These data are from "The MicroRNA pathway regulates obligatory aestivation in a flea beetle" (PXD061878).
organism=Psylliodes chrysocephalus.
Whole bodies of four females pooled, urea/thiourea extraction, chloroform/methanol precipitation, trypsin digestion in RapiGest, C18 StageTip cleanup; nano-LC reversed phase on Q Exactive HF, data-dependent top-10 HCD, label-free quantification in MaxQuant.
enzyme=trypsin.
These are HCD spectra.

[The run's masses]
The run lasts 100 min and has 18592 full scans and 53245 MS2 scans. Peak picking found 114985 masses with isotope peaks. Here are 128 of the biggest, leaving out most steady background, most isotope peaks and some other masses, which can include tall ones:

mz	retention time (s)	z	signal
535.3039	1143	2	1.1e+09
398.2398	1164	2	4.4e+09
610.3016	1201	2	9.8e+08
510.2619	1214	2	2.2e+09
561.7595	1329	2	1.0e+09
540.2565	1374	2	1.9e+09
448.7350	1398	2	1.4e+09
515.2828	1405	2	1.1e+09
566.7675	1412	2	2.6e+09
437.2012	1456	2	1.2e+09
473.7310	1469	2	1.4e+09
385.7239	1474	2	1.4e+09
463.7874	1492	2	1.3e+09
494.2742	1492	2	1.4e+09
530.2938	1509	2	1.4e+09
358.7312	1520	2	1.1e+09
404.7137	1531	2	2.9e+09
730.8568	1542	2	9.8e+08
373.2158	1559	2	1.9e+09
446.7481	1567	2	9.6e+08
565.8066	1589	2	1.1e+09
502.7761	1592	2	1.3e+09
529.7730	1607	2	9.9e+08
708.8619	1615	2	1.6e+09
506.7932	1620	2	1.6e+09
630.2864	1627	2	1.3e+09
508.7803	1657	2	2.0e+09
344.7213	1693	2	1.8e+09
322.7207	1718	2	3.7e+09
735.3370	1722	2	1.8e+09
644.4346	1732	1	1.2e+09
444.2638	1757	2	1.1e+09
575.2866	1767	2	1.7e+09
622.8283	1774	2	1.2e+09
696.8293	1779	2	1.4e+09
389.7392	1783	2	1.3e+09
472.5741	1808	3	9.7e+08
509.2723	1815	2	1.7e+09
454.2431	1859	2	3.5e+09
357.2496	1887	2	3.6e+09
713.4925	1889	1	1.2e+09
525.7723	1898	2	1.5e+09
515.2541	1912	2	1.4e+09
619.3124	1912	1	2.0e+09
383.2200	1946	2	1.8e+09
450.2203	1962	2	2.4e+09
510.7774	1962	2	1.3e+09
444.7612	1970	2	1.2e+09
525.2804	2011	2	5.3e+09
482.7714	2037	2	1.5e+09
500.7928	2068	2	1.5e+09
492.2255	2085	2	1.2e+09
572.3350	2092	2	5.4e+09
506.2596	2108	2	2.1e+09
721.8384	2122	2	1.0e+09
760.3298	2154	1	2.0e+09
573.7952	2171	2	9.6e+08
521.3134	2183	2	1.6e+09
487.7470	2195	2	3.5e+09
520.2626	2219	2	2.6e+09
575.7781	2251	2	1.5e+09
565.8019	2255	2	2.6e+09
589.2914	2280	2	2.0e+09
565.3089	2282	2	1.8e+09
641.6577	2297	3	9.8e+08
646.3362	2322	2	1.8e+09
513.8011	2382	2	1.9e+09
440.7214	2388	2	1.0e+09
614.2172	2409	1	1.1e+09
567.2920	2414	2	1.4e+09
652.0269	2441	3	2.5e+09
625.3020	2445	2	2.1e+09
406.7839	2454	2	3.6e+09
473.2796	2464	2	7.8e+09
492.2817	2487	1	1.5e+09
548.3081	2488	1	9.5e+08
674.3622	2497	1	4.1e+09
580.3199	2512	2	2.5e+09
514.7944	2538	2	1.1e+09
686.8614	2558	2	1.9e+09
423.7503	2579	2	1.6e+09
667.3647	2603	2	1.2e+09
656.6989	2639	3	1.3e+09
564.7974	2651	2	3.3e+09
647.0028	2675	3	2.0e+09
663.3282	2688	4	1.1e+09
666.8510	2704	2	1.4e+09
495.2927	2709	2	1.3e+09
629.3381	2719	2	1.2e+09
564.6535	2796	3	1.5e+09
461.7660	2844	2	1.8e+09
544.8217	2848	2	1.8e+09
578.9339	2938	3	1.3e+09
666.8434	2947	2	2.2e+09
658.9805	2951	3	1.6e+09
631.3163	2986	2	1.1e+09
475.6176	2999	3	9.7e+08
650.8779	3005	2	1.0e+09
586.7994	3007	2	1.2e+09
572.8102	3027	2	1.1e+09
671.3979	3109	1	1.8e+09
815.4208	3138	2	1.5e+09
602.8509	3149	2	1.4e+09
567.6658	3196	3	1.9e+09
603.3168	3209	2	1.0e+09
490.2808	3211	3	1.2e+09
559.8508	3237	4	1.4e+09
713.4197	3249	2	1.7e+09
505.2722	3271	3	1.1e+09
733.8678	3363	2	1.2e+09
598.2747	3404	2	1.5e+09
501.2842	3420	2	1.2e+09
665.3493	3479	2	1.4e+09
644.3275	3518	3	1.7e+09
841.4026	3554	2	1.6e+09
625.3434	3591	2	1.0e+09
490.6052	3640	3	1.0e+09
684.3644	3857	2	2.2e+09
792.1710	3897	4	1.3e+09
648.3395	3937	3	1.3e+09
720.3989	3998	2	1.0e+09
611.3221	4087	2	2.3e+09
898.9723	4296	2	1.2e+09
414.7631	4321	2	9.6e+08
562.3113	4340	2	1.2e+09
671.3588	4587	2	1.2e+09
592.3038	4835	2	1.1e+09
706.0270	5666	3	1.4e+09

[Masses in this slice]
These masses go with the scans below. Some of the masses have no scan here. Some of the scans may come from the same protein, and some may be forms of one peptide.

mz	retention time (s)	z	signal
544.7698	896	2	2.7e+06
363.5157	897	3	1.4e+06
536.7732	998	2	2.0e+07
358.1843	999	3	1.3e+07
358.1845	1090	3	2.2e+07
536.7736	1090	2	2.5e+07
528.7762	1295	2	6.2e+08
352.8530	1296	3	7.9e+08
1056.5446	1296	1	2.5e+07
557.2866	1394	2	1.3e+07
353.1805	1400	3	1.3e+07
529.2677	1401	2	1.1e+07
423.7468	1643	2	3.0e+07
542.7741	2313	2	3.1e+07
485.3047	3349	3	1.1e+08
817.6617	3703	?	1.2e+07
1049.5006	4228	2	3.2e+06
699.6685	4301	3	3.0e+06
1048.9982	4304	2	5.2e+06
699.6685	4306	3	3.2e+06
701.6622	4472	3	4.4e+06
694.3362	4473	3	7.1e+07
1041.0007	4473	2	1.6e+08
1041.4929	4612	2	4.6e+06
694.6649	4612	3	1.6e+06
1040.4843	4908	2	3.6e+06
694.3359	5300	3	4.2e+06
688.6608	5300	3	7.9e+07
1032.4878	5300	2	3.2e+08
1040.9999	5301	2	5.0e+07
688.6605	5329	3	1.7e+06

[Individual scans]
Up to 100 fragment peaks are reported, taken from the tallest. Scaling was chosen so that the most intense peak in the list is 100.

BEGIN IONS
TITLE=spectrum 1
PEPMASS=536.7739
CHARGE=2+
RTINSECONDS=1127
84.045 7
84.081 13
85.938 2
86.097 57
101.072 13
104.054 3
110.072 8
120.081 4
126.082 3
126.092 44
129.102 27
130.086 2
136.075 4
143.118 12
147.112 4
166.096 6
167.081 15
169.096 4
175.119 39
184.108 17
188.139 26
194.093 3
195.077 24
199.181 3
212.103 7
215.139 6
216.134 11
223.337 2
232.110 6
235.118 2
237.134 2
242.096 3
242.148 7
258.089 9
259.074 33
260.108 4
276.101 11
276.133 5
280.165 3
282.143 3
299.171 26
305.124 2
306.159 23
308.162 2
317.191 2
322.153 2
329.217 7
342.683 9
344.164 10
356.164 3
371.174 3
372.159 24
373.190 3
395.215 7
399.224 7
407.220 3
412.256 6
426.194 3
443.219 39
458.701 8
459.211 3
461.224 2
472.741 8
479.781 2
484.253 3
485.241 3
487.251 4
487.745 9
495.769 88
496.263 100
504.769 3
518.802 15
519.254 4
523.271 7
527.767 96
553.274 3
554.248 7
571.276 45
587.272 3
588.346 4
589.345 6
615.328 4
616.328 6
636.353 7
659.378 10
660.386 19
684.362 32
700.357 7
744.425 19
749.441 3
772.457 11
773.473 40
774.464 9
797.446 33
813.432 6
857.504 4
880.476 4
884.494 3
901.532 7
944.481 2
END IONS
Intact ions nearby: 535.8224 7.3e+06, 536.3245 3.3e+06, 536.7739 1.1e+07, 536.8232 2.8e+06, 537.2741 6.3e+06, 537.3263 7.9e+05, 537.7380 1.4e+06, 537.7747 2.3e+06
Fragment ions: 175.119 y(1) +R, 306.159 y(2) +M, 443.219 y(3) +H, 571.276 y(4) +Q, 684.362 y(5) +L, 342.683 y(5)^2, 797.446 y(6) +L, 399.224 y(6)^2, 944.481 y(7) +M[+15.9949], 472.741 y(7)^2, 276.101 b(2) +QM[+15.9949], 426.194 y(3)-NH3, 554.248 y(4)-NH3, 880.476 y(7)-CH4SO, 212.103 b(2)-CH4SO, 258.089 b(2)-H2O, 259.074 b(2)-NH3, 371.174 b(3)-H2O, 372.159 b(3)-NH3, 484.253 b(4)-H2O, 485.241 b(4)-NH3, 101.072 a(1), 504.769 parent-CH4SO^2, 527.767 parent-H2O^2, 84.045 imm Q-NH3, 86.097 imm L/I, 104.054 imm M, 110.072 imm H
Putative peptide: QM[+15.9949]LLQHMR
Certainty: 99%

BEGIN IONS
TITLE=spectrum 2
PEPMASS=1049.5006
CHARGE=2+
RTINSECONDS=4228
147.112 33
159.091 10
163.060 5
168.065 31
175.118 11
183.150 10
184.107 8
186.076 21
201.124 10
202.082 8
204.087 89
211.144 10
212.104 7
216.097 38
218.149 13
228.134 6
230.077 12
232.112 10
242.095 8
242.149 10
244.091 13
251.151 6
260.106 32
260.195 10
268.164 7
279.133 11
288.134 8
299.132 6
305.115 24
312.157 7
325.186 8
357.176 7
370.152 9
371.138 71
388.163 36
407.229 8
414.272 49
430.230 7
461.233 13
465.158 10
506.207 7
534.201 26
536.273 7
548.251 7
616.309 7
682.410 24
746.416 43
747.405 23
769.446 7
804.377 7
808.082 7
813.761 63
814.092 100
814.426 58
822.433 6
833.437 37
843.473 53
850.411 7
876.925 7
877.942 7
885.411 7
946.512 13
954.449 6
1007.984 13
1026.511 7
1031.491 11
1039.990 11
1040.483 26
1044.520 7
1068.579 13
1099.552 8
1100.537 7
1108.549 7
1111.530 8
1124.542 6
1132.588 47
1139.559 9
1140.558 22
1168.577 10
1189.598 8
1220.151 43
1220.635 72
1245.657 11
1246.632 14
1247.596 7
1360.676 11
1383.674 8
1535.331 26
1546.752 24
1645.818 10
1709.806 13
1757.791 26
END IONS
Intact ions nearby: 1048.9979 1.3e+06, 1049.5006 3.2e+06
Fragment ions: 147.112 y(1) +K, 260.195 y(2) +L, 407.229 y(3) +M[+15.9949], 536.273 y(4) +E, 746.416 y(6) +PI, 833.437 y(7) +S, 946.512 y(8) +L, 1132.588 y(10) +GE, 1245.657 y(11) +L, 1360.676 y(12) +D, 1546.752 y(14) +GE, 1709.806 y(15) +Y, 260.106 b(2) +QM, 388.163 b(3) +Q, 682.410 y(6)-CH4SO, 1068.579 y(10)-CH4SO, 1645.818 y(15)-CH4SO, 242.095 b(2)-H2O, 370.152 b(3)-H2O, 371.138 b(3)-NH3, 534.201 b(4)-NH3, 232.112 a(2), 1039.990 parent-H2O^2, 1040.483 parent-NH3^2, 465.158 int(YGED)
Putative peptide: QMQYGEDLGELSPIEM[+15.9949]LK via the M+1 peak
Certainty: 99%

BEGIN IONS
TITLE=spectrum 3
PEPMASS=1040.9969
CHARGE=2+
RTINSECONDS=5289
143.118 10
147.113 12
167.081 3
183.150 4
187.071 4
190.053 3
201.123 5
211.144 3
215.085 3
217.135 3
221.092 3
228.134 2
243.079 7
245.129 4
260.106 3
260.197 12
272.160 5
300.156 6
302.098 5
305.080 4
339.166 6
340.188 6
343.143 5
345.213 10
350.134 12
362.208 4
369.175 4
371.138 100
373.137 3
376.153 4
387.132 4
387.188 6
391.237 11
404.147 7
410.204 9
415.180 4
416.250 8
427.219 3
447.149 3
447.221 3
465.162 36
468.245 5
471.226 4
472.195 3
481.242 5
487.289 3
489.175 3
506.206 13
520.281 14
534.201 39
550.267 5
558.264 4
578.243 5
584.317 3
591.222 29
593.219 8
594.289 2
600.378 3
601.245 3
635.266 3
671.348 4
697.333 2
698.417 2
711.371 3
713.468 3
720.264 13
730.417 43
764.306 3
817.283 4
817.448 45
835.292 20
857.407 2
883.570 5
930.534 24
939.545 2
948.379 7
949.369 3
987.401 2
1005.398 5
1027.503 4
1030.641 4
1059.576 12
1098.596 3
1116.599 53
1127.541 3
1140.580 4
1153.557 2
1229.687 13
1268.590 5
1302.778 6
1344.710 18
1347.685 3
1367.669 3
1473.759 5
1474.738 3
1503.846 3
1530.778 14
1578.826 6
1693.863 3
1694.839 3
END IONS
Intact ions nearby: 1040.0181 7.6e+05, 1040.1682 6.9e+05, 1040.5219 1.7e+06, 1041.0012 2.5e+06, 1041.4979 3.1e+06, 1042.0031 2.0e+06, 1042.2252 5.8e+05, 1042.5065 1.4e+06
Fragment ions: 147.113 y(1) +K, 260.197 y(2) +L, 391.237 y(3) +M, 520.281 y(4) +E, 730.417 y(6) +PI, 817.448 y(7) +S, 930.534 y(8) +L, 1059.576 y(9) +E, 1116.599 y(10) +G, 1229.687 y(11) +L, 1344.710 y(12) +D, 1473.759 y(13) +E, 1530.778 y(14) +G, 260.106 b(2) +QM, 1098.596 y(10)-H2O, 243.079 b(2)-NH3, 371.138 b(3)-NH3, 534.201 b(4)-NH3, 591.222 b(5)-NH3, 720.264 b(6)-NH3, 835.292 b(7)-NH3, 948.379 b(8)-NH3, 1005.398 b(9)-NH3, 183.150 int(PI-CO), 187.071 int(GE), 201.123 int(LS), 211.144 int(PI), 221.092 int(YG), 300.156 int(LGE), 302.098 int(GED), 340.188 int(PIE), 350.134 int(YGE), 387.188 int(GELS), 415.180 int(GEDL), 427.219 int(ELSP), 465.162 int(YGED), 471.226 int(PIEM)
Putative peptide: QMQYGEDLGELSPIEMLK
Certainty: 99%

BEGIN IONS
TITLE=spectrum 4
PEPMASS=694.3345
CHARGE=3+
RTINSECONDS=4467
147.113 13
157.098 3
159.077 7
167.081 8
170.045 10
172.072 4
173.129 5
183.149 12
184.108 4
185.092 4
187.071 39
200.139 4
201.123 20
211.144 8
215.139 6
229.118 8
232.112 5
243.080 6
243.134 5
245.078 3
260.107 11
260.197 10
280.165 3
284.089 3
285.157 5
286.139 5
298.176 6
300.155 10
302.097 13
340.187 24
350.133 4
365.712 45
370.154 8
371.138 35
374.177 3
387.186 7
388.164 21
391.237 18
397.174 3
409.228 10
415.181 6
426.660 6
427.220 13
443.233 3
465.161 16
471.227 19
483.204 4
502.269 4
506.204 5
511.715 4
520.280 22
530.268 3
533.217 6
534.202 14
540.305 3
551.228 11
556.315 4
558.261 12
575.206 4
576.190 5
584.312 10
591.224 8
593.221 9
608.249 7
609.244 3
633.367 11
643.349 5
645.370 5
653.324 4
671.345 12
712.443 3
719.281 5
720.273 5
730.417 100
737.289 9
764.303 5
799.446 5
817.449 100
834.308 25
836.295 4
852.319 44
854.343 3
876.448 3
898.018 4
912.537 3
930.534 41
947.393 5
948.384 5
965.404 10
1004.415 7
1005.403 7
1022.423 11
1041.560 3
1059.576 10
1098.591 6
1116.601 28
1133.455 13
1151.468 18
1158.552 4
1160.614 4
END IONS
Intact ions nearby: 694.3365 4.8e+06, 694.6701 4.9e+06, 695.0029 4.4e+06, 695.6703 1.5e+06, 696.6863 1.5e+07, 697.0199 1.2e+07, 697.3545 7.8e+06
Same neutral mass as scan 3, at another charge, but 14 min earlier. The peaks in common include scan 3's y(2), y(3), y(4), y(6), y(7), y(8), y(9) and y(10).
Fragment ions: 147.113 y(1) +K, 260.197 y(2) +L, 391.237 y(3) +M, 520.280 y(4) +E, 633.367 y(5) +I, 730.417 y(6) +P, 365.712 y(6)^2, 817.449 y(7) +S, 409.228 y(7)^2, 930.534 y(8) +L, 1059.576 y(9) +E, 1116.601 y(10) +G, 260.107 b(2) +QM, 388.164 b(3) +Q, 551.228 b(4) +Y, 608.249 b(5) +G, 737.289 b(6) +E, 852.319 b(7) +D, 965.404 b(8) +L, 1022.423 b(9) +G, 1151.468 b(10) +E, 502.269 y(4)-H2O, 799.446 y(7)-H2O, 1041.560 y(9)-H2O, 1098.591 y(10)-H2O, 243.080 b(2)-NH3, 370.154 b(3)-H2O, 371.138 b(3)-NH3, 533.217 b(4)-H2O, 534.202 b(4)-NH3, 591.224 b(5)-NH3, 719.281 b(6)-H2O, 720.273 b(6)-NH3, 834.308 b(7)-H2O, 947.393 b(8)-H2O, 948.384 b(8)-NH3, 1004.415 b(9)-H2O, 1005.403 b(9)-NH3, 1133.455 b(10)-H2O, 232.112 a(2), 157.098 int(SP-CO), 159.077 int(GE-CO), 167.081 int(SP-H2O), 173.129 int(LS-CO), 183.149 int(PI-CO), 185.092 int(SP), 187.071 int(GE), 201.123 int(LS), 211.144 int(PI), 215.139 int(EL-CO), 229.118 int(DL), 243.134 int(EL), 245.078 int(ED), 280.165 int(LSP-H2O), 284.089 int(GED-H2O), 286.139 int(DLG), 298.176 int(LSP), 300.155 int(LGE), 302.097 int(GED), 340.187 int(PIE), 350.133 int(YGE), 374.177 int(IEM), 387.186 int(GELS), 415.181 int(GEDL), 427.220 int(ELSP), 465.161 int(YGED), 471.227 int(PIEM), 584.312 int(PIEML)
Putative peptide: QMQYGEDLGELSPIEMLK
Certainty: 99%

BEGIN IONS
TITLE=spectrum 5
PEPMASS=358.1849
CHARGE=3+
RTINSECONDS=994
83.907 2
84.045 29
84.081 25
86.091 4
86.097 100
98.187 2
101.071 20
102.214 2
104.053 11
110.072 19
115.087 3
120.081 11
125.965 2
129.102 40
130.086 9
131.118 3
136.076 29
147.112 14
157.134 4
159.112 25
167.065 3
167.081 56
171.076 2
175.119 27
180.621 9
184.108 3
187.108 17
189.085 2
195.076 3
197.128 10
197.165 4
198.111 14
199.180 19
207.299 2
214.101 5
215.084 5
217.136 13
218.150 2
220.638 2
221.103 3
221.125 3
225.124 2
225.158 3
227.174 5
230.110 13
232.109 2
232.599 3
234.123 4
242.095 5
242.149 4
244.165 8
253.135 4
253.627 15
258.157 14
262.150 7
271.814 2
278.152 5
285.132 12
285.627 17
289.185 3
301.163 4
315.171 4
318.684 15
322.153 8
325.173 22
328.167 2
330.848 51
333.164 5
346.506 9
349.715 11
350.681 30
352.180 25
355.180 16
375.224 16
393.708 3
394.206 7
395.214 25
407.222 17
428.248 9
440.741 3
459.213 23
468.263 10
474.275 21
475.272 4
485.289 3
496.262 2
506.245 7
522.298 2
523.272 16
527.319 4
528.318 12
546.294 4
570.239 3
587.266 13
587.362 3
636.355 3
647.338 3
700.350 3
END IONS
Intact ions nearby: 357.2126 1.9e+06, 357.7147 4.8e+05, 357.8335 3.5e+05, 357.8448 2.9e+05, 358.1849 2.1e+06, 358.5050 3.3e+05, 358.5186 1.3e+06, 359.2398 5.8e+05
Fragment ions: 175.119 y(1) +R, 322.153 y(2) +M[+15.9949], 459.213 y(3) +H, 230.110 y(3)^2, 587.266 y(4) +Q, 700.350 y(5) +L, 350.681 y(5)^2, 234.123 y(5)^3, 407.222 y(6)^2 +L, 258.157 y(2)-CH4SO, 395.214 y(3)-CH4SO, 198.111 y(3)-CH4SO^2, 523.272 y(4)-CH4SO, 570.239 y(4)-NH3, 285.627 y(4)-NH3^2, 636.355 y(5)-CH4SO, 318.684 y(5)-CH4SO^2, 375.224 y(6)-CH4SO^2, 242.095 b(2)-H2O, 355.180 b(3)-H2O, 468.263 b(4)-H2O, 101.071 a(1), 232.109 a(2), 352.180 parent-H2O^3, 84.045 imm Q-NH3, 86.097 imm L/I, 104.053 imm M, 110.072 imm H
Putative peptide: QMLLQHM[+15.9949]R
Certainty: 99%

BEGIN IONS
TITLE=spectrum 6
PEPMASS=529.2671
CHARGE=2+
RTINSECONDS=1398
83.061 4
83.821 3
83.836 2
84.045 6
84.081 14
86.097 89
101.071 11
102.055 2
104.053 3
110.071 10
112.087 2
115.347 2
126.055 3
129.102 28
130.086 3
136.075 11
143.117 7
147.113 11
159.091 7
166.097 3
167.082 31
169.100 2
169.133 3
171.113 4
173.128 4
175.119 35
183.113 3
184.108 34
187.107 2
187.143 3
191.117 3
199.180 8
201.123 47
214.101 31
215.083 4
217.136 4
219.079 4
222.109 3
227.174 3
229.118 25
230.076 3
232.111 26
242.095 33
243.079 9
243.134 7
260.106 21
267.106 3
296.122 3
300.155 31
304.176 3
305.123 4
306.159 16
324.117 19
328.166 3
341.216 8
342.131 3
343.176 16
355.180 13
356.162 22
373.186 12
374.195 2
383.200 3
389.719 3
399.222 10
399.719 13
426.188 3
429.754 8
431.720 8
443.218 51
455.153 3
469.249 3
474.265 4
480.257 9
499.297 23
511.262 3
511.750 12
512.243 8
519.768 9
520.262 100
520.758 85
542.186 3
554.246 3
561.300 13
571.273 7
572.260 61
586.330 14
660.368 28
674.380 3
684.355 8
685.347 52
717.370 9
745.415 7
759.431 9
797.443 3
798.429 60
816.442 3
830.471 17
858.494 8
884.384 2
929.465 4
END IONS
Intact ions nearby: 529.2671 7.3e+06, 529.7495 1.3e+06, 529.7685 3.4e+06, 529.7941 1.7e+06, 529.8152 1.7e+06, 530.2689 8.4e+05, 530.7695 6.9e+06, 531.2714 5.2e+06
Relative to scan 5, this peptide measures about 15.01 Da lighter. The peaks in common include scan 5's y(1). Moved by the same mass, divided by the ion's charge: that scan's y(4) to 572.260, y(5) to 685.347, y(5)^2 to 343.176, y(6)^2 to 399.719.
Fragment ions: 175.119 y(1) +R, 306.159 y(2) +M, 443.218 y(3) +H, 572.260 y(4) +Q[+0.9840], 685.347 y(5) +L, 343.176 y(5)^2, 798.429 y(6) +L, 399.719 y(6)^2, 929.465 y(7) +M, 260.106 b(2) +QM, 373.186 b(3) +L, 426.188 y(3)-NH3, 554.246 y(4)-H2O, 242.095 b(2)-H2O, 243.079 b(2)-NH3, 355.180 b(3)-H2O, 356.162 b(3)-NH3, 469.249 b(4)-NH3, 101.071 a(1), 232.111 a(2), 520.262 parent-H2O^2, 520.758 parent-NH3^2, 199.180 int(LL-CO), 227.174 int(LL), 243.134 int(LQ[+0.9840]), 84.045 imm Q-NH3, 86.097 imm L/I, 104.053 imm M, 110.071 imm H, 112.087 imm R-NH3
Putative peptide: QMLLQ[+0.9840]HMR
Certainty: 99%

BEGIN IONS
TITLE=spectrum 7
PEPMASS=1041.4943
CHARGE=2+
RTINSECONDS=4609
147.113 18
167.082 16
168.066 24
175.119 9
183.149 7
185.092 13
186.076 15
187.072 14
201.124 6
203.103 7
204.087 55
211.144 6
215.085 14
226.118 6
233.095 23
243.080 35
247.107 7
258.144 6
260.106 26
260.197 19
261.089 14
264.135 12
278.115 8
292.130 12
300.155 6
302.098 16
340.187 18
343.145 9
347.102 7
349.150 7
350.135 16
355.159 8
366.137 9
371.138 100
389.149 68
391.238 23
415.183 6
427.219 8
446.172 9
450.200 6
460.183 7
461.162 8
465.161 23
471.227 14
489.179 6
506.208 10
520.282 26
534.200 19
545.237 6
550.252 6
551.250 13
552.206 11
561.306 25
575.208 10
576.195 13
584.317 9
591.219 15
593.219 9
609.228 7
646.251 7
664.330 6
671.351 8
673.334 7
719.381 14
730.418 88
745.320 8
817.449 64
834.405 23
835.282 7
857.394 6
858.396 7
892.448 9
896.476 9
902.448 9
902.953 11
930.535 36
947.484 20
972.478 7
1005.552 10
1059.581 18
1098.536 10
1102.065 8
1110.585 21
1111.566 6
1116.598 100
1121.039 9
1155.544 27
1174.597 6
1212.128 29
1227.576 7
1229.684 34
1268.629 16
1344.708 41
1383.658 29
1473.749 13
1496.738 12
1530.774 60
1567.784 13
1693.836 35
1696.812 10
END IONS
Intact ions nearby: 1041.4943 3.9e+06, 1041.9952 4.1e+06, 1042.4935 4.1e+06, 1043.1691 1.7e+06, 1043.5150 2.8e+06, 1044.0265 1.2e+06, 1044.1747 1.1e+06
Relative to scan 4, the neutral mass is about 0.99 Da heavier. Shared peaks include scan 4's y(2), y(3), y(4), y(6), y(7), y(8), y(9) and y(10). Moved by the same mass: scan 4's b(3) to 389.149, b(5) to 609.228.
Fragment ions: 147.113 y(1) +K, 260.197 y(2) +L, 391.238 y(3) +M, 520.282 y(4) +E, 730.418 y(6) +PI, 817.449 y(7) +S, 930.535 y(8) +L, 1059.581 y(9) +E, 1116.598 y(10) +G, 1229.684 y(11) +L, 1344.708 y(12) +D, 1473.749 y(13) +E, 1530.774 y(14) +G, 1693.836 y(15) +Y, 261.089 b(2) +Q[+0.9840]M, 389.149 b(3) +Q, 609.228 b(5) +YG, 902.448 y(16)-H2O^2, 243.080 b(2)-H2O, 371.138 b(3)-H2O, 534.200 b(4)-H2O, 591.219 b(5)-H2O, 233.095 a(2), 167.082 int(SP-H2O), 183.149 int(PI-CO), 185.092 int(SP), 187.072 int(GE), 201.124 int(LS), 211.144 int(PI), 260.106 int(MQ), 264.135 int(QY-CO), 292.130 int(QY), 300.155 int(LGE), 302.098 int(GED), 340.187 int(PIE), 349.150 int(QYG), 350.135 int(YGE), 415.183 int(GEDL), 427.219 int(ELSP), 465.161 int(YGED), 471.227 int(PIEM), 902.953 y(16)-H2O^2+i
Putative peptide: Q[+0.9840]MQYGEDLGELSPIEMLK
Certainty: 99%

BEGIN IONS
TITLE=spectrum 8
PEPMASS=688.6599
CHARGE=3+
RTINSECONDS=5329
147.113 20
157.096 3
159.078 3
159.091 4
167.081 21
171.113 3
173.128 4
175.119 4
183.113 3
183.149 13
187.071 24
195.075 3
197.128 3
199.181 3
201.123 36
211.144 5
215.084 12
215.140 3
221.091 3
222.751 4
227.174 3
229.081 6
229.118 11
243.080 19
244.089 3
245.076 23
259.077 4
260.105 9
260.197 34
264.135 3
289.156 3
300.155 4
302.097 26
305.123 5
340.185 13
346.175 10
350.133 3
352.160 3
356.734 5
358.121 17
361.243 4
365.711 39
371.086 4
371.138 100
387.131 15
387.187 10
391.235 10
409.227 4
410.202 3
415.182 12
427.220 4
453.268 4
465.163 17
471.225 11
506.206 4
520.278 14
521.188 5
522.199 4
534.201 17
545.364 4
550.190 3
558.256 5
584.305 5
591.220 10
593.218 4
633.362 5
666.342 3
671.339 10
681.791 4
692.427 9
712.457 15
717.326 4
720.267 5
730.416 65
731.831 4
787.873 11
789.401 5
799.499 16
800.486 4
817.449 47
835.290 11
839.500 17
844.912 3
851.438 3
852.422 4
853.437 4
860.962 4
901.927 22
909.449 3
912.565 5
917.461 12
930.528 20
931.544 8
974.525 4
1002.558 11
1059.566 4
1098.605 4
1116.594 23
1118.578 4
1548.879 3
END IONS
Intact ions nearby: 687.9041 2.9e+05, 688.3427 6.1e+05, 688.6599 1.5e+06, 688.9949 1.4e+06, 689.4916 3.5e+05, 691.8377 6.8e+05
Relative to scan 3, this peptide measures about 17.02 Da lighter. Recurring here: scan 3's y(2), y(3), y(4), y(6), y(7), y(8), y(9) and y(10). Moved by the same mass: that scan's b(2) to 243.080.
Fragment ions: 147.113 y(1) +K, 260.197 y(2) +L, 391.235 y(3) +M, 520.278 y(4) +E, 633.362 y(5) +I, 730.416 y(6) +P, 365.711 y(6)^2, 817.449 y(7) +S, 409.227 y(7)^2, 930.528 y(8) +L, 1059.566 y(9) +E, 1116.594 y(10) +G, 243.080 b(2) +[-17.0265]-QM, 371.138 b(3) +Q, 534.201 b(4) +Y, 591.220 b(5) +G, 720.267 b(6) +E, 835.290 b(7) +D, 215.084 a(2), 506.206 a(4), 159.078 int(GE-CO), 171.113 int(LG), 173.128 int(LS-CO), 183.113 int(LS-H2O), 183.149 int(PI-CO), 187.071 int(GE), 201.123 int(LS), 211.144 int(PI), 221.091 int(YG), 229.118 int(DL), 245.076 int(ED), 260.105 int(MQ), 300.155 int(LGE), 302.097 int(GED), 340.185 int(PIE), 350.133 int(YGE), 387.187 int(GELS), 415.182 int(GEDL), 427.220 int(ELSP), 465.163 int(YGED), 471.225 int(PIEM), 584.305 int(PIEML)
Putative peptide: [-17.0265]-QMQYGEDLGELSPIEMLK
Certainty: 99%

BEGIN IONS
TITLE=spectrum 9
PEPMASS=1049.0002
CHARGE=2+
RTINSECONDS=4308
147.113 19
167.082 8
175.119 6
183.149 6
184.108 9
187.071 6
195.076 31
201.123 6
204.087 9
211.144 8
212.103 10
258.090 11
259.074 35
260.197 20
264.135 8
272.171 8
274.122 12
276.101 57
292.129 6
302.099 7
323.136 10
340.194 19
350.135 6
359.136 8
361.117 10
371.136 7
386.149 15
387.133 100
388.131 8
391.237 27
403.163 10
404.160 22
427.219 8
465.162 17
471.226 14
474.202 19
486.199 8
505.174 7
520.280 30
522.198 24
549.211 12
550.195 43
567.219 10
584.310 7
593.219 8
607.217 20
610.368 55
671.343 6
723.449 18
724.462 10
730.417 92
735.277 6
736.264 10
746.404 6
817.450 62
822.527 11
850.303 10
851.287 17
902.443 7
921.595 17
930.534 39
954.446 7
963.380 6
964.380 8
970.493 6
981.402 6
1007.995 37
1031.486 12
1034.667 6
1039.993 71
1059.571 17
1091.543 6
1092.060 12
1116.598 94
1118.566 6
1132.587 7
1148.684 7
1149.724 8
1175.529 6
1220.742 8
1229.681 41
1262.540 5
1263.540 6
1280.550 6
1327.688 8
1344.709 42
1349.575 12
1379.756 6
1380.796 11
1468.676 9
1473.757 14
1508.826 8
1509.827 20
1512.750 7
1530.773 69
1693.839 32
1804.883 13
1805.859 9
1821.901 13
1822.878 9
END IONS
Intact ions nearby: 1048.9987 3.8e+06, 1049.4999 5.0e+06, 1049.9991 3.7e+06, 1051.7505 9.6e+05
Against scan 4, this peptide measures about 16.00 Da heavier. Shared peaks include that scan's y(2), y(3), y(4), y(6), y(7), y(8), y(9) and y(10). Moved by the same mass: that scan's b(3) to 404.160, b(4) to 567.219, b(8) to 981.402.
Fragment ions: 147.113 y(1) +K, 260.197 y(2) +L, 391.237 y(3) +M, 520.280 y(4) +E, 730.417 y(6) +PI, 817.450 y(7) +S, 930.534 y(8) +L, 1059.571 y(9) +E, 1116.598 y(10) +G, 1229.681 y(11) +L, 1344.709 y(12) +D, 1473.757 y(13) +E, 1530.773 y(14) +G, 1693.839 y(15) +Y, 1821.901 y(16) +Q, 276.101 b(2) +QM[+15.9949], 404.160 b(3) +Q, 567.219 b(4) +Y, 981.402 b(8), 1280.550 b(11) +GEL, 1327.688 y(12)-NH3, 1512.750 y(14)-H2O, 1804.883 y(16)-NH3, 902.443 y(16)-H2O^2, 212.103 b(2)-CH4SO, 258.090 b(2)-H2O, 259.074 b(2)-NH3, 386.149 b(3)-H2O, 387.133 b(3)-NH3, 549.211 b(4)-H2O, 550.195 b(4)-NH3, 607.217 b(5)-NH3, 735.277 b(6)-H2O, 736.264 b(6)-NH3, 850.303 b(7)-H2O, 851.287 b(7)-NH3, 963.380 b(8)-H2O, 964.380 b(8)-NH3, 1262.540 b(11)-H2O, 1349.575 b(12)-H2O, 1039.993 parent-H2O^2, 183.149 int(PI-CO), 187.071 int(GE), 201.123 int(LS), 211.144 int(PI), 264.135 int(QY-CO), 292.129 int(QY), 302.099 int(GED), 350.135 int(YGE), 427.219 int(ELSP), 465.162 int(YGED), 471.226 int(PIEM), 584.310 int(PIEML), 1263.540 b(11)-H2O+i
Putative peptide: QM[+15.9949]QYGEDLGELSPIEMLK
Certainty: 99%

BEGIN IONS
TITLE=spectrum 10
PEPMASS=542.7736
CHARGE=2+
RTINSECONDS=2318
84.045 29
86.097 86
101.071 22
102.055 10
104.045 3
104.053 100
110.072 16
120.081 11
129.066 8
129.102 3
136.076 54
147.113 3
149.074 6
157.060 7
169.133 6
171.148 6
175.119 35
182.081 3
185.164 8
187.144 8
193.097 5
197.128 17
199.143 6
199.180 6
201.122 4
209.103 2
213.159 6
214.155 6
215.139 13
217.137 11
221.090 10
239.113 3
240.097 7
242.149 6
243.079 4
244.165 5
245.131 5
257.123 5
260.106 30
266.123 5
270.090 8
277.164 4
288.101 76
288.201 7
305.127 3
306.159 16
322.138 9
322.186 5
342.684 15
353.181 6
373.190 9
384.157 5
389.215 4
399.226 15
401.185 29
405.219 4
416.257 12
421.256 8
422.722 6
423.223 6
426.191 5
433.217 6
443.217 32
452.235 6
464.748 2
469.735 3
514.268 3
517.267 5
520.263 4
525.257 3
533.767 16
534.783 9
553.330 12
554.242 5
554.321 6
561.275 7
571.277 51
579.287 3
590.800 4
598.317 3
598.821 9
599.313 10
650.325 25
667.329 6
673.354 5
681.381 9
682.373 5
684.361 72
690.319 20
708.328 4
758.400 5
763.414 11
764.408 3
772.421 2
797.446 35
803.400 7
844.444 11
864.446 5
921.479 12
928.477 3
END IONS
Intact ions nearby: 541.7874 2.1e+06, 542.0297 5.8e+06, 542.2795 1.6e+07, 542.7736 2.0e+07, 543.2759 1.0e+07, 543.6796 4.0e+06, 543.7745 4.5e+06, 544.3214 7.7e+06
Compared with scan 1, this peptide measures about 12.00 Da heavier. The peaks in common include that scan's y(1), y(2), y(3), y(4), y(5), y(5)^2, y(6) and y(6)^2. Moved by the same mass: scan 1's b(2) to 288.101.
Fragment ions: 175.119 y(1) +R, 306.159 y(2) +M, 443.217 y(3) +H, 571.277 y(4) +Q, 684.361 y(5) +L, 342.684 y(5)^2, 797.446 y(6) +L, 399.226 y(6)^2, 928.477 y(7) +M, 464.748 y(7)^2, 157.060 b(1) +[+27.9949]-Q, 288.101 b(2) +M, 401.185 b(3) +L, 514.268 b(4) +L, 426.191 y(3)-NH3, 667.329 y(5)-NH3, 270.090 b(2)-H2O, 384.157 b(3)-NH3, 129.066 a(1), 260.106 a(2), 373.190 a(3), 533.767 parent-H2O^2, 214.155 int(LQ-CO), 217.137 int(ML-CO), 242.149 int(LQ), 245.131 int(ML), 266.123 int(QH), 84.045 imm Q-NH3, 86.097 imm L/I, 101.071 imm Q, 104.053 imm M, 110.072 imm H
Putative peptide: [+27.9949]-QMLLQHMR
Certainty: 90%

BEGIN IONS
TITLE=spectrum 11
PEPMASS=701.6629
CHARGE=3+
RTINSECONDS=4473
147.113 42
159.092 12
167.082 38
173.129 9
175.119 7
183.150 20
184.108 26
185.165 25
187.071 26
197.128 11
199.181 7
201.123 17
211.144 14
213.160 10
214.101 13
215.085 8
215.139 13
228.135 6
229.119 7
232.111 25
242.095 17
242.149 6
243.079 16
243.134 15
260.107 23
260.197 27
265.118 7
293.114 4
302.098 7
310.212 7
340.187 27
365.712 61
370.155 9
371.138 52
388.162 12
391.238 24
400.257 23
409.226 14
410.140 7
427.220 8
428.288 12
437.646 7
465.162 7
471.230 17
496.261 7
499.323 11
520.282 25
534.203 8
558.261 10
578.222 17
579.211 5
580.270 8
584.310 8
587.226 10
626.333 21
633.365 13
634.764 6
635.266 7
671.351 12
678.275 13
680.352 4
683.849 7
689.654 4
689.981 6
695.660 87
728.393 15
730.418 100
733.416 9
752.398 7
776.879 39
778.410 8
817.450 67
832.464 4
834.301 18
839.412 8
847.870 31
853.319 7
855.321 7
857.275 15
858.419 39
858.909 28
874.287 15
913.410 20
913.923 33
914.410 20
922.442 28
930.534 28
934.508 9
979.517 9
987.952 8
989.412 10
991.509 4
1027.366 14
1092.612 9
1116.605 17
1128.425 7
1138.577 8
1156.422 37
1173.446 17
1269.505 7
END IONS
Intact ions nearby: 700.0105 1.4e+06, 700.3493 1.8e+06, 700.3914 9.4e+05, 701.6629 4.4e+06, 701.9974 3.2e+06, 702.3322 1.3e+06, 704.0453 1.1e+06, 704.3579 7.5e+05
Relative to scan 4, the neutral mass is about 21.99 Da heavier. The peaks in common include that scan's y(4), y(5), y(6), y(6)^2, y(7), y(7)^2, y(8) and y(10). Shifted by that mass: that scan's b(10) to 1173.446.
Fragment ions: 147.113 y(1) +K, 260.197 y(2) +L, 391.238 y(3) +M, 520.282 y(4) +E, 633.365 y(5) +I, 730.418 y(6) +P, 365.712 y(6)^2, 817.450 y(7) +S, 409.226 y(7)^2, 930.534 y(8) +L, 1116.605 y(10) +GE, 683.849 y(12)^2 +D[+21.9819]L, 776.879 y(14)^2 +GE, 858.419 y(15)^2 +Y, 922.442 y(16)^2 +Q, 260.107 b(2) +QM, 388.162 b(3) +Q, 1173.446 b(10), 913.923 y(16)-NH3^2, 242.095 b(2)-H2O, 243.079 b(2)-NH3, 370.155 b(3)-H2O, 371.138 b(3)-NH3, 534.203 b(4)-NH3, 857.275 b(7)-NH3, 1156.422 b(10)-NH3, 1269.505 b(11)-NH3, 232.111 a(2), 695.660 parent-H2O^3, 173.129 int(LS-CO), 183.150 int(PI-CO), 187.071 int(GE), 201.123 int(LS), 211.144 int(PI), 215.139 int(EL-CO), 243.134 int(EL), 340.187 int(PIE), 427.220 int(ELSP), 471.230 int(PIEM), 584.310 int(PIEML)
Putative peptide: QMQYGEDLGELSPIEMLK with a sodium ion in place of a proton (+21.982 Da) (unlocalised)
Certainty: 90%

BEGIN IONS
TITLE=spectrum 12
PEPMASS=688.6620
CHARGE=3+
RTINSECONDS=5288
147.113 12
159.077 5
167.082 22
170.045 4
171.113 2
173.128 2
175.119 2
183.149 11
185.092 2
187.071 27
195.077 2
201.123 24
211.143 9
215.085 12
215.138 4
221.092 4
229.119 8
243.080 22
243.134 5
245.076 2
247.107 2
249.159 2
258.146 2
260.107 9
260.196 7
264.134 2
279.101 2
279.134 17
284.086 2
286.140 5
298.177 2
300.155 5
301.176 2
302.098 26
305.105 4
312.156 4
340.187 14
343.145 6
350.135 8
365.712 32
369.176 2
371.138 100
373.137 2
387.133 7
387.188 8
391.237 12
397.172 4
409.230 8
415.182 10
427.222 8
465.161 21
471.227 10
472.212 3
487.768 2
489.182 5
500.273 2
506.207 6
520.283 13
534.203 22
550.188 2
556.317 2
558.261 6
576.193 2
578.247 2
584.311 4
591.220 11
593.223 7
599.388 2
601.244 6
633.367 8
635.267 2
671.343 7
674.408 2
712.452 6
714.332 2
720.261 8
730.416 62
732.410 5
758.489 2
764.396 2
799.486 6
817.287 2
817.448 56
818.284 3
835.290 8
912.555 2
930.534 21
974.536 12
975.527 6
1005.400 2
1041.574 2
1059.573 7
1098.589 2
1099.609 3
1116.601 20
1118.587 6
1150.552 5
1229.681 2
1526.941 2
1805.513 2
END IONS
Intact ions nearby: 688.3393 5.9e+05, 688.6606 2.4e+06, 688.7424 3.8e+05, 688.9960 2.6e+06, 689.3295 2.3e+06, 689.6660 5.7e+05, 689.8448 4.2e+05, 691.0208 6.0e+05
Same precursor as scan 8. Recurring here: scan 8's y(5), y(6), y(6)^2, y(7), y(7)^2, y(8), y(9) and y(10).
Fragment ions: 147.113 y(1) +K, 260.196 y(2) +L, 391.237 y(3) +M, 520.283 y(4) +E, 633.367 y(5) +I, 730.416 y(6) +P, 365.712 y(6)^2, 817.448 y(7) +S, 409.230 y(7)^2, 930.534 y(8) +L, 1059.573 y(9) +E, 1116.601 y(10) +G, 1229.681 y(11) +L, 243.080 b(2) +[-17.0265]-QM, 371.138 b(3) +Q, 534.203 b(4) +Y, 591.220 b(5) +G, 720.261 b(6) +E, 835.290 b(7) +D, 1005.400 b(9) +LG, 1041.574 y(9)-H2O, 1098.589 y(10)-H2O, 817.287 b(7)-H2O, 215.085 a(2), 343.145 a(3), 506.207 a(4), 159.077 int(GE-CO), 167.082 int(SP-H2O), 171.113 int(LG), 173.128 int(LS-CO), 183.149 int(PI-CO), 185.092 int(SP), 187.071 int(GE), 201.123 int(LS), 211.143 int(PI), 215.138 int(EL-CO), 221.092 int(YG), 229.119 int(DL), 243.134 int(EL), 245.076 int(ED), 260.107 int(MQ), 284.086 int(GED-H2O), 286.140 int(DLG), 298.177 int(LSP), 300.155 int(LGE), 302.098 int(GED), 340.187 int(PIE), 350.135 int(YGE), 387.188 int(GELS), 415.182 int(GEDL), 427.222 int(ELSP), 465.161 int(YGED), 471.227 int(PIEM), 584.311 int(PIEML)
Putative peptide: [-17.0265]-QMQYGEDLGELSPIEMLK
Certainty: 99%

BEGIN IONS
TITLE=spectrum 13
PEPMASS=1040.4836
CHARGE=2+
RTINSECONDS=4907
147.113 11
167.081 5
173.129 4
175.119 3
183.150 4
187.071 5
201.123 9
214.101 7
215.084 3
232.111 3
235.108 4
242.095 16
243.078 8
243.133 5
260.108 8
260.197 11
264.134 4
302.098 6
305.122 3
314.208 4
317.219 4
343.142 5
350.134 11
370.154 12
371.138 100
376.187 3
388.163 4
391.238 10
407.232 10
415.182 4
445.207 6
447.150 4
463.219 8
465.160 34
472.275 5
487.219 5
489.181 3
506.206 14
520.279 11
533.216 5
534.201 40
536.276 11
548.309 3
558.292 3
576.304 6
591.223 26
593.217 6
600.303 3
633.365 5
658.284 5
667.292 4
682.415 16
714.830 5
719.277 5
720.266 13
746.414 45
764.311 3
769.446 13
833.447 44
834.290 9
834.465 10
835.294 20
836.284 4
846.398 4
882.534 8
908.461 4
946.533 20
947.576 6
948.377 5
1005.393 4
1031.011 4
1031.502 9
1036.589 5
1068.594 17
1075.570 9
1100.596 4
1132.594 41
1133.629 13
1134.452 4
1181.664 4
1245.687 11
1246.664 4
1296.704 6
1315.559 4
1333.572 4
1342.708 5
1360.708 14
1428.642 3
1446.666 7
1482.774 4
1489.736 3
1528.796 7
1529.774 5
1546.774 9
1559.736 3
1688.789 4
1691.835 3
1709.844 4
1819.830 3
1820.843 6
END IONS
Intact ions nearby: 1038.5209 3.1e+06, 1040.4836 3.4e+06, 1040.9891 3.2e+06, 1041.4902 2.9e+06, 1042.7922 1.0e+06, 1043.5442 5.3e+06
Compared with scan 12, this peptide measures about 15.99 Da heavier. Shared peaks include scan 12's b(3), b(4), b(5), b(6), b(7), b(9), y(1) and y(2). Moved by the same mass: scan 12's y(3) to 407.232, y(4) to 536.276, y(6) to 746.414, y(7) to 833.447, y(8) to 946.533.
Fragment ions: 147.113 y(1) +K, 260.197 y(2) +L, 407.232 y(3) +M[+15.9949], 536.276 y(4) +E, 746.414 y(6) +PI, 833.447 y(7) +S, 946.533 y(8) +L, 1075.570 y(9) +E, 1132.594 y(10) +G, 1245.687 y(11) +L, 1360.708 y(12) +D, 1489.736 y(13) +E, 1546.774 y(14) +G, 1709.844 y(15) +Y, 243.078 b(2) +[-17.0265]-QM, 371.138 b(3) +Q, 534.201 b(4) +Y, 591.223 b(5) +G, 720.266 b(6) +E, 835.294 b(7) +D, 948.377 b(8) +L, 1005.393 b(9) +G, 1134.452 b(10) +E, 472.275 y(4)-CH4SO, 682.415 y(6)-CH4SO, 769.446 y(7)-CH4SO, 882.534 y(8)-CH4SO, 1068.594 y(10)-CH4SO, 558.292 y(10)-NH3^2, 1296.704 y(12)-CH4SO, 1342.708 y(12)-H2O, 1482.774 y(14)-CH4SO, 1691.835 y(15)-H2O, 1820.843 y(16)-NH3, 215.084 a(2), 343.142 a(3), 506.206 a(4), 173.129 int(LS-CO), 187.071 int(GE), 201.123 int(LS), 232.111 int(MQ-CO), 243.133 int(EL), 260.108 int(MQ), 302.098 int(GED), 350.134 int(YGE), 415.182 int(GEDL), 465.160 int(YGED), 487.219 int(PIEM[+15.9949]), 600.303 int(PIEM[+15.9949]L)
Putative peptide: [-17.0265]-QMQYGEDLGELSPIEM[+15.9949]LK
Certainty: 95%

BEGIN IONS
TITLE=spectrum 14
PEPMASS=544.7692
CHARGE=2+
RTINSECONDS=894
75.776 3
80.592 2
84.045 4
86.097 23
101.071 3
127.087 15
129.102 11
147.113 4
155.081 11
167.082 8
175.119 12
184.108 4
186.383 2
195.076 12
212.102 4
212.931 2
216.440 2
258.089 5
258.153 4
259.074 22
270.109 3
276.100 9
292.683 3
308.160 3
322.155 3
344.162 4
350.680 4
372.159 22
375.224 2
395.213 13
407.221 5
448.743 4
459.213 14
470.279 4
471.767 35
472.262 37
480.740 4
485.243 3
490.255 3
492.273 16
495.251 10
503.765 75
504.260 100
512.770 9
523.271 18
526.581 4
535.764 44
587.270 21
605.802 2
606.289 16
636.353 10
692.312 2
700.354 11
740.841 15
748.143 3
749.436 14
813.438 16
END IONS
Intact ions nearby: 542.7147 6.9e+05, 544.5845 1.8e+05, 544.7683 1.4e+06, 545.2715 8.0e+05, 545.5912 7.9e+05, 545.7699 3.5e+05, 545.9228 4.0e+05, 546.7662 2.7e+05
Against scan 1, the neutral mass is about 15.99 Da heavier. The peaks in common include that scan's b(2) and y(1). Moved by the same mass, divided by the ion's charge: scan 1's y(2) to 322.155, y(3) to 459.213, y(4) to 587.270, y(5) to 700.354, y(5)^2 to 350.680.
Fragment ions: 175.119 y(1) +R, 322.155 y(2) +M[+15.9949], 459.213 y(3) +H, 587.270 y(4) +Q, 700.354 y(5) +L, 350.680 y(5)^2, 813.438 y(6) +L, 407.221 y(6)^2, 480.740 y(7)^2 +M[+15.9949], 276.100 b(2) +QM[+15.9949], 395.213 y(3)-CH4SO, 523.271 y(4)-CH4SO, 636.353 y(5)-CH4SO, 749.436 y(6)-CH4SO, 375.224 y(6)-CH4SO^2, 448.743 y(7)-CH4SO^2, 212.102 b(2)-CH4SO, 258.089 b(2)-H2O, 259.074 b(2)-NH3, 372.159 b(3)-NH3, 485.243 b(4)-NH3, 101.071 a(1), 512.770 parent-CH4SO^2, 535.764 parent-H2O^2, 84.045 imm Q-NH3, 86.097 imm L/I
Putative peptide: QM[+15.9949]LLQHM[+15.9949]R
Certainty: 99%

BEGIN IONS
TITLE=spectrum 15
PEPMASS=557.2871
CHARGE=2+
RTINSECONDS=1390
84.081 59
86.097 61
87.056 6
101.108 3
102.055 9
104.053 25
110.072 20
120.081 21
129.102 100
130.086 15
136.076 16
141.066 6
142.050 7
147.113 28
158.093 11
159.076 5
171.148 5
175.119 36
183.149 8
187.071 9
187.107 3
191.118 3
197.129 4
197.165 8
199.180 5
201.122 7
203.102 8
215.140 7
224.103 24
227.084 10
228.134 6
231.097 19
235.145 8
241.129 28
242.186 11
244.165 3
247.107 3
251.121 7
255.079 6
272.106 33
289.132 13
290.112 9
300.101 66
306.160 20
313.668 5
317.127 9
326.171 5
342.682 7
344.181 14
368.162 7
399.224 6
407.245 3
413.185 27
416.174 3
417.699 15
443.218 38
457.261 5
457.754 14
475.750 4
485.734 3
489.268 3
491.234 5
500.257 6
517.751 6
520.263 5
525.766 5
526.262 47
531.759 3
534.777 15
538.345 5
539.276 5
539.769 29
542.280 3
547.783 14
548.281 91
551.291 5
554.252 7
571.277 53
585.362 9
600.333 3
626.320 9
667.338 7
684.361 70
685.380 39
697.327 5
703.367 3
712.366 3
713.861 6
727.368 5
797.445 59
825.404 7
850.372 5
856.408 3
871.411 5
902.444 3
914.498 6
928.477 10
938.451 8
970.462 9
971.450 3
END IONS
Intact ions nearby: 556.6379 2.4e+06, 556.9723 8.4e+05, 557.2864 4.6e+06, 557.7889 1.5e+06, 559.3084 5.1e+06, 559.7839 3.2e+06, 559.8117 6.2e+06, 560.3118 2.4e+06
Against scan 10, this peptide measures about 29.03 Da heavier. The peaks in common include scan 10's y(2), y(3), y(4), y(5), y(5)^2, y(6), y(6)^2 and y(7). Moved by the same mass: scan 10's b(2) to 317.127.
Fragment ions: 175.119 y(1) +R, 306.160 y(2) +M, 443.218 y(3) +H, 571.277 y(4) +Q, 684.361 y(5) +L, 342.682 y(5)^2, 797.445 y(6) +L, 399.224 y(6)^2, 928.477 y(7) +M, 317.127 b(2) +[+57.0215]-QM, 554.252 y(4)-NH3, 667.338 y(5)-NH3, 300.101 b(2)-NH3, 413.185 b(3)-NH3, 158.093 a(1), 289.132 a(2), 548.281 parent-H2O^2, 86.097 imm L/I, 104.053 imm M, 110.072 imm H
Putative peptide: [+57.0215]-QMLLQHMR
Certainty: 60%
Lower-ranked matches: QM[+57.0215]LLQHMR [15%]
Localization is not certain.

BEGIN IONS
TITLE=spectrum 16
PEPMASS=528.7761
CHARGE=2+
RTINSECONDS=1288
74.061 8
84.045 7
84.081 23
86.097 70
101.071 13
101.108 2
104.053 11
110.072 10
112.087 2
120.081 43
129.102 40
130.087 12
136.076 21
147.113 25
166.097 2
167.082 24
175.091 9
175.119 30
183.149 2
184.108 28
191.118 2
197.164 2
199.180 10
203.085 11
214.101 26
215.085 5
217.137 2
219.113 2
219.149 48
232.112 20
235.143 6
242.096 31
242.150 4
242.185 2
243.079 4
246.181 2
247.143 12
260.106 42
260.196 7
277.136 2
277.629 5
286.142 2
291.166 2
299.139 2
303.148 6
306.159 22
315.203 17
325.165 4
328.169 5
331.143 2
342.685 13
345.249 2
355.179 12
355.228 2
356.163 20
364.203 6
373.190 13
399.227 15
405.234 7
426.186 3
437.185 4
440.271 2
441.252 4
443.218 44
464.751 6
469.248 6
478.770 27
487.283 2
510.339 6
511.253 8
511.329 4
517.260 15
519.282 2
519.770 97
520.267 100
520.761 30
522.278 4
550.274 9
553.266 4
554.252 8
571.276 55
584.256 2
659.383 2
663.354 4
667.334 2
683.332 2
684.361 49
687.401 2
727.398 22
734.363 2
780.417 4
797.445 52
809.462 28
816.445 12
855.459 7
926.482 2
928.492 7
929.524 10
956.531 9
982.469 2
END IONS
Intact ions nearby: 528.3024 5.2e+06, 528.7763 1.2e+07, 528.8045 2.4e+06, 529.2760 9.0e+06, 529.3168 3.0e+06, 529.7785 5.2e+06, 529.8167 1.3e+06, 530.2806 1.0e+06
Compared with scan 6, this peptide measures about 0.98 Da lighter. Recurring here: that scan's b(2), b(3), y(1), y(2) and y(3). Moved by the same mass, divided by the ion's charge: scan 6's y(4) to 571.276, y(5) to 684.361, y(5)^2 to 342.685, y(6) to 797.445, y(6)^2 to 399.227.
Fragment ions: 175.119 y(1) +R, 306.159 y(2) +M, 443.218 y(3) +H, 571.276 y(4) +Q, 286.142 y(4)^2, 684.361 y(5) +L, 342.685 y(5)^2, 797.445 y(6) +L, 399.227 y(6)^2, 928.492 y(7) +M, 464.751 y(7)^2, 260.106 b(2) +QM, 373.190 b(3) +L, 553.266 y(4)-H2O, 554.252 y(4)-NH3, 277.629 y(4)-NH3^2, 667.334 y(5)-NH3, 780.417 y(6)-NH3, 242.096 b(2)-H2O, 243.079 b(2)-NH3, 355.179 b(3)-H2O, 356.163 b(3)-NH3, 469.248 b(4)-NH3, 734.363 b(6)-NH3, 101.071 a(1), 232.112 a(2), 519.770 parent-H2O^2, 520.267 parent-NH3^2, 242.150 int(LQ), 84.045 imm Q-NH3, 86.097 imm L/I, 104.053 imm M, 110.072 imm H, 112.087 imm R-NH3
Putative peptide: QMLLQHMR
Certainty: 99%
Apparently also in the isolation window: KIEVQDVVK/2 at m/z 529.32, with 147.113 y(1), 242.185 b(2), 246.181 y(2), 345.249 y(3), 687.401 y(6), 816.445 y(7), 929.524 y(8)

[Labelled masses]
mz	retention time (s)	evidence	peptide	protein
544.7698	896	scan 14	QM[+15.9949]LLQHM[+15.9949]R	Uncharacterized protein (A0A9P0CBI3)
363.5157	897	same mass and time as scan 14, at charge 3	QM[+15.9949]LLQHM[+15.9949]R	Uncharacterized protein (A0A9P0CBI3)
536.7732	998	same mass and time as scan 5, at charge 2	QMLLQHM[+15.9949]R	Uncharacterized protein (A0A9P0CBI3)
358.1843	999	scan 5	QMLLQHM[+15.9949]R	Uncharacterized protein (A0A9P0CBI3)
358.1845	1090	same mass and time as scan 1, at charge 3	QM[+15.9949]LLQHMR	Uncharacterized protein (A0A9P0CBI3)
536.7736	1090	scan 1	QM[+15.9949]LLQHMR	Uncharacterized protein (A0A9P0CBI3)
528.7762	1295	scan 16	QMLLQHMR	Uncharacterized protein (A0A9P0CBI3)
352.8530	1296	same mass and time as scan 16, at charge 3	QMLLQHMR	Uncharacterized protein (A0A9P0CBI3)
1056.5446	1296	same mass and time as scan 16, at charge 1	QMLLQHMR	Uncharacterized protein (A0A9P0CBI3)
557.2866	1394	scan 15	[+57.0215]-QMLLQHMR (uncertain)	Uncharacterized protein (A0A9P0CBI3), if the peptide is right
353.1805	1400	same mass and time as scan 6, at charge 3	QMLLQ[+0.9840]HMR	Uncharacterized protein (A0A9P0CBI3)
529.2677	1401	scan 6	QMLLQ[+0.9840]HMR	Uncharacterized protein (A0A9P0CBI3)
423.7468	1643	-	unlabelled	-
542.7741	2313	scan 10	[+27.9949]-QMLLQHMR	Uncharacterized protein (A0A9P0CBI3)
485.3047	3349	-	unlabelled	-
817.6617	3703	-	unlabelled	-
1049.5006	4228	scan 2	QMQYGEDLGELSPIEM[+15.9949]LK via the M+1 peak	Uncharacterized protein (A0A9P0CBI3)
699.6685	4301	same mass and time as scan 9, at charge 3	QM[+15.9949]QYGEDLGELSPIEMLK	Uncharacterized protein (A0A9P0CBI3)
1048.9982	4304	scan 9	QM[+15.9949]QYGEDLGELSPIEMLK	Uncharacterized protein (A0A9P0CBI3)
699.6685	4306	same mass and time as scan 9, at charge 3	QM[+15.9949]QYGEDLGELSPIEMLK	Uncharacterized protein (A0A9P0CBI3)
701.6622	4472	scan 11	QMQYGEDLGELSPIEMLK + a sodium ion in place of a proton (+21.982 Da) (site open)	Uncharacterized protein (A0A9P0CBI3)
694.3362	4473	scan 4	QMQYGEDLGELSPIEMLK	Uncharacterized protein (A0A9P0CBI3)
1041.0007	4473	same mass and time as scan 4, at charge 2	QMQYGEDLGELSPIEMLK	Uncharacterized protein (A0A9P0CBI3)
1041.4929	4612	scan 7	Q[+0.9840]MQYGEDLGELSPIEMLK	Uncharacterized protein (A0A9P0CBI3)
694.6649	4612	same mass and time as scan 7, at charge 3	Q[+0.9840]MQYGEDLGELSPIEMLK	Uncharacterized protein (A0A9P0CBI3)
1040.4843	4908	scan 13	[-17.0265]-QMQYGEDLGELSPIEM[+15.9949]LK	Uncharacterized protein (A0A9P0CBI3)
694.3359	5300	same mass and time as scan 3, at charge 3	QMQYGEDLGELSPIEMLK	Uncharacterized protein (A0A9P0CBI3)
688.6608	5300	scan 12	[-17.0265]-QMQYGEDLGELSPIEMLK	Uncharacterized protein (A0A9P0CBI3)
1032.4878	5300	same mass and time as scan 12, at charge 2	[-17.0265]-QMQYGEDLGELSPIEMLK	Uncharacterized protein (A0A9P0CBI3)
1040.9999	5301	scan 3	QMQYGEDLGELSPIEMLK	Uncharacterized protein (A0A9P0CBI3)
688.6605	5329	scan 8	[-17.0265]-QMQYGEDLGELSPIEMLK	Uncharacterized protein (A0A9P0CBI3)

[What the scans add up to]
- Scans 1, 2, 3, 4, 5, 6, 7, 8, 9, 10, 11, 12, 13, 14 and 16: 2 peptides of Uncharacterized protein (PSYICH_LOCUS1702, A0A9P0CBI3). These scans cover residues 231-256 of its 375 residues. Scan 15 may belong here too.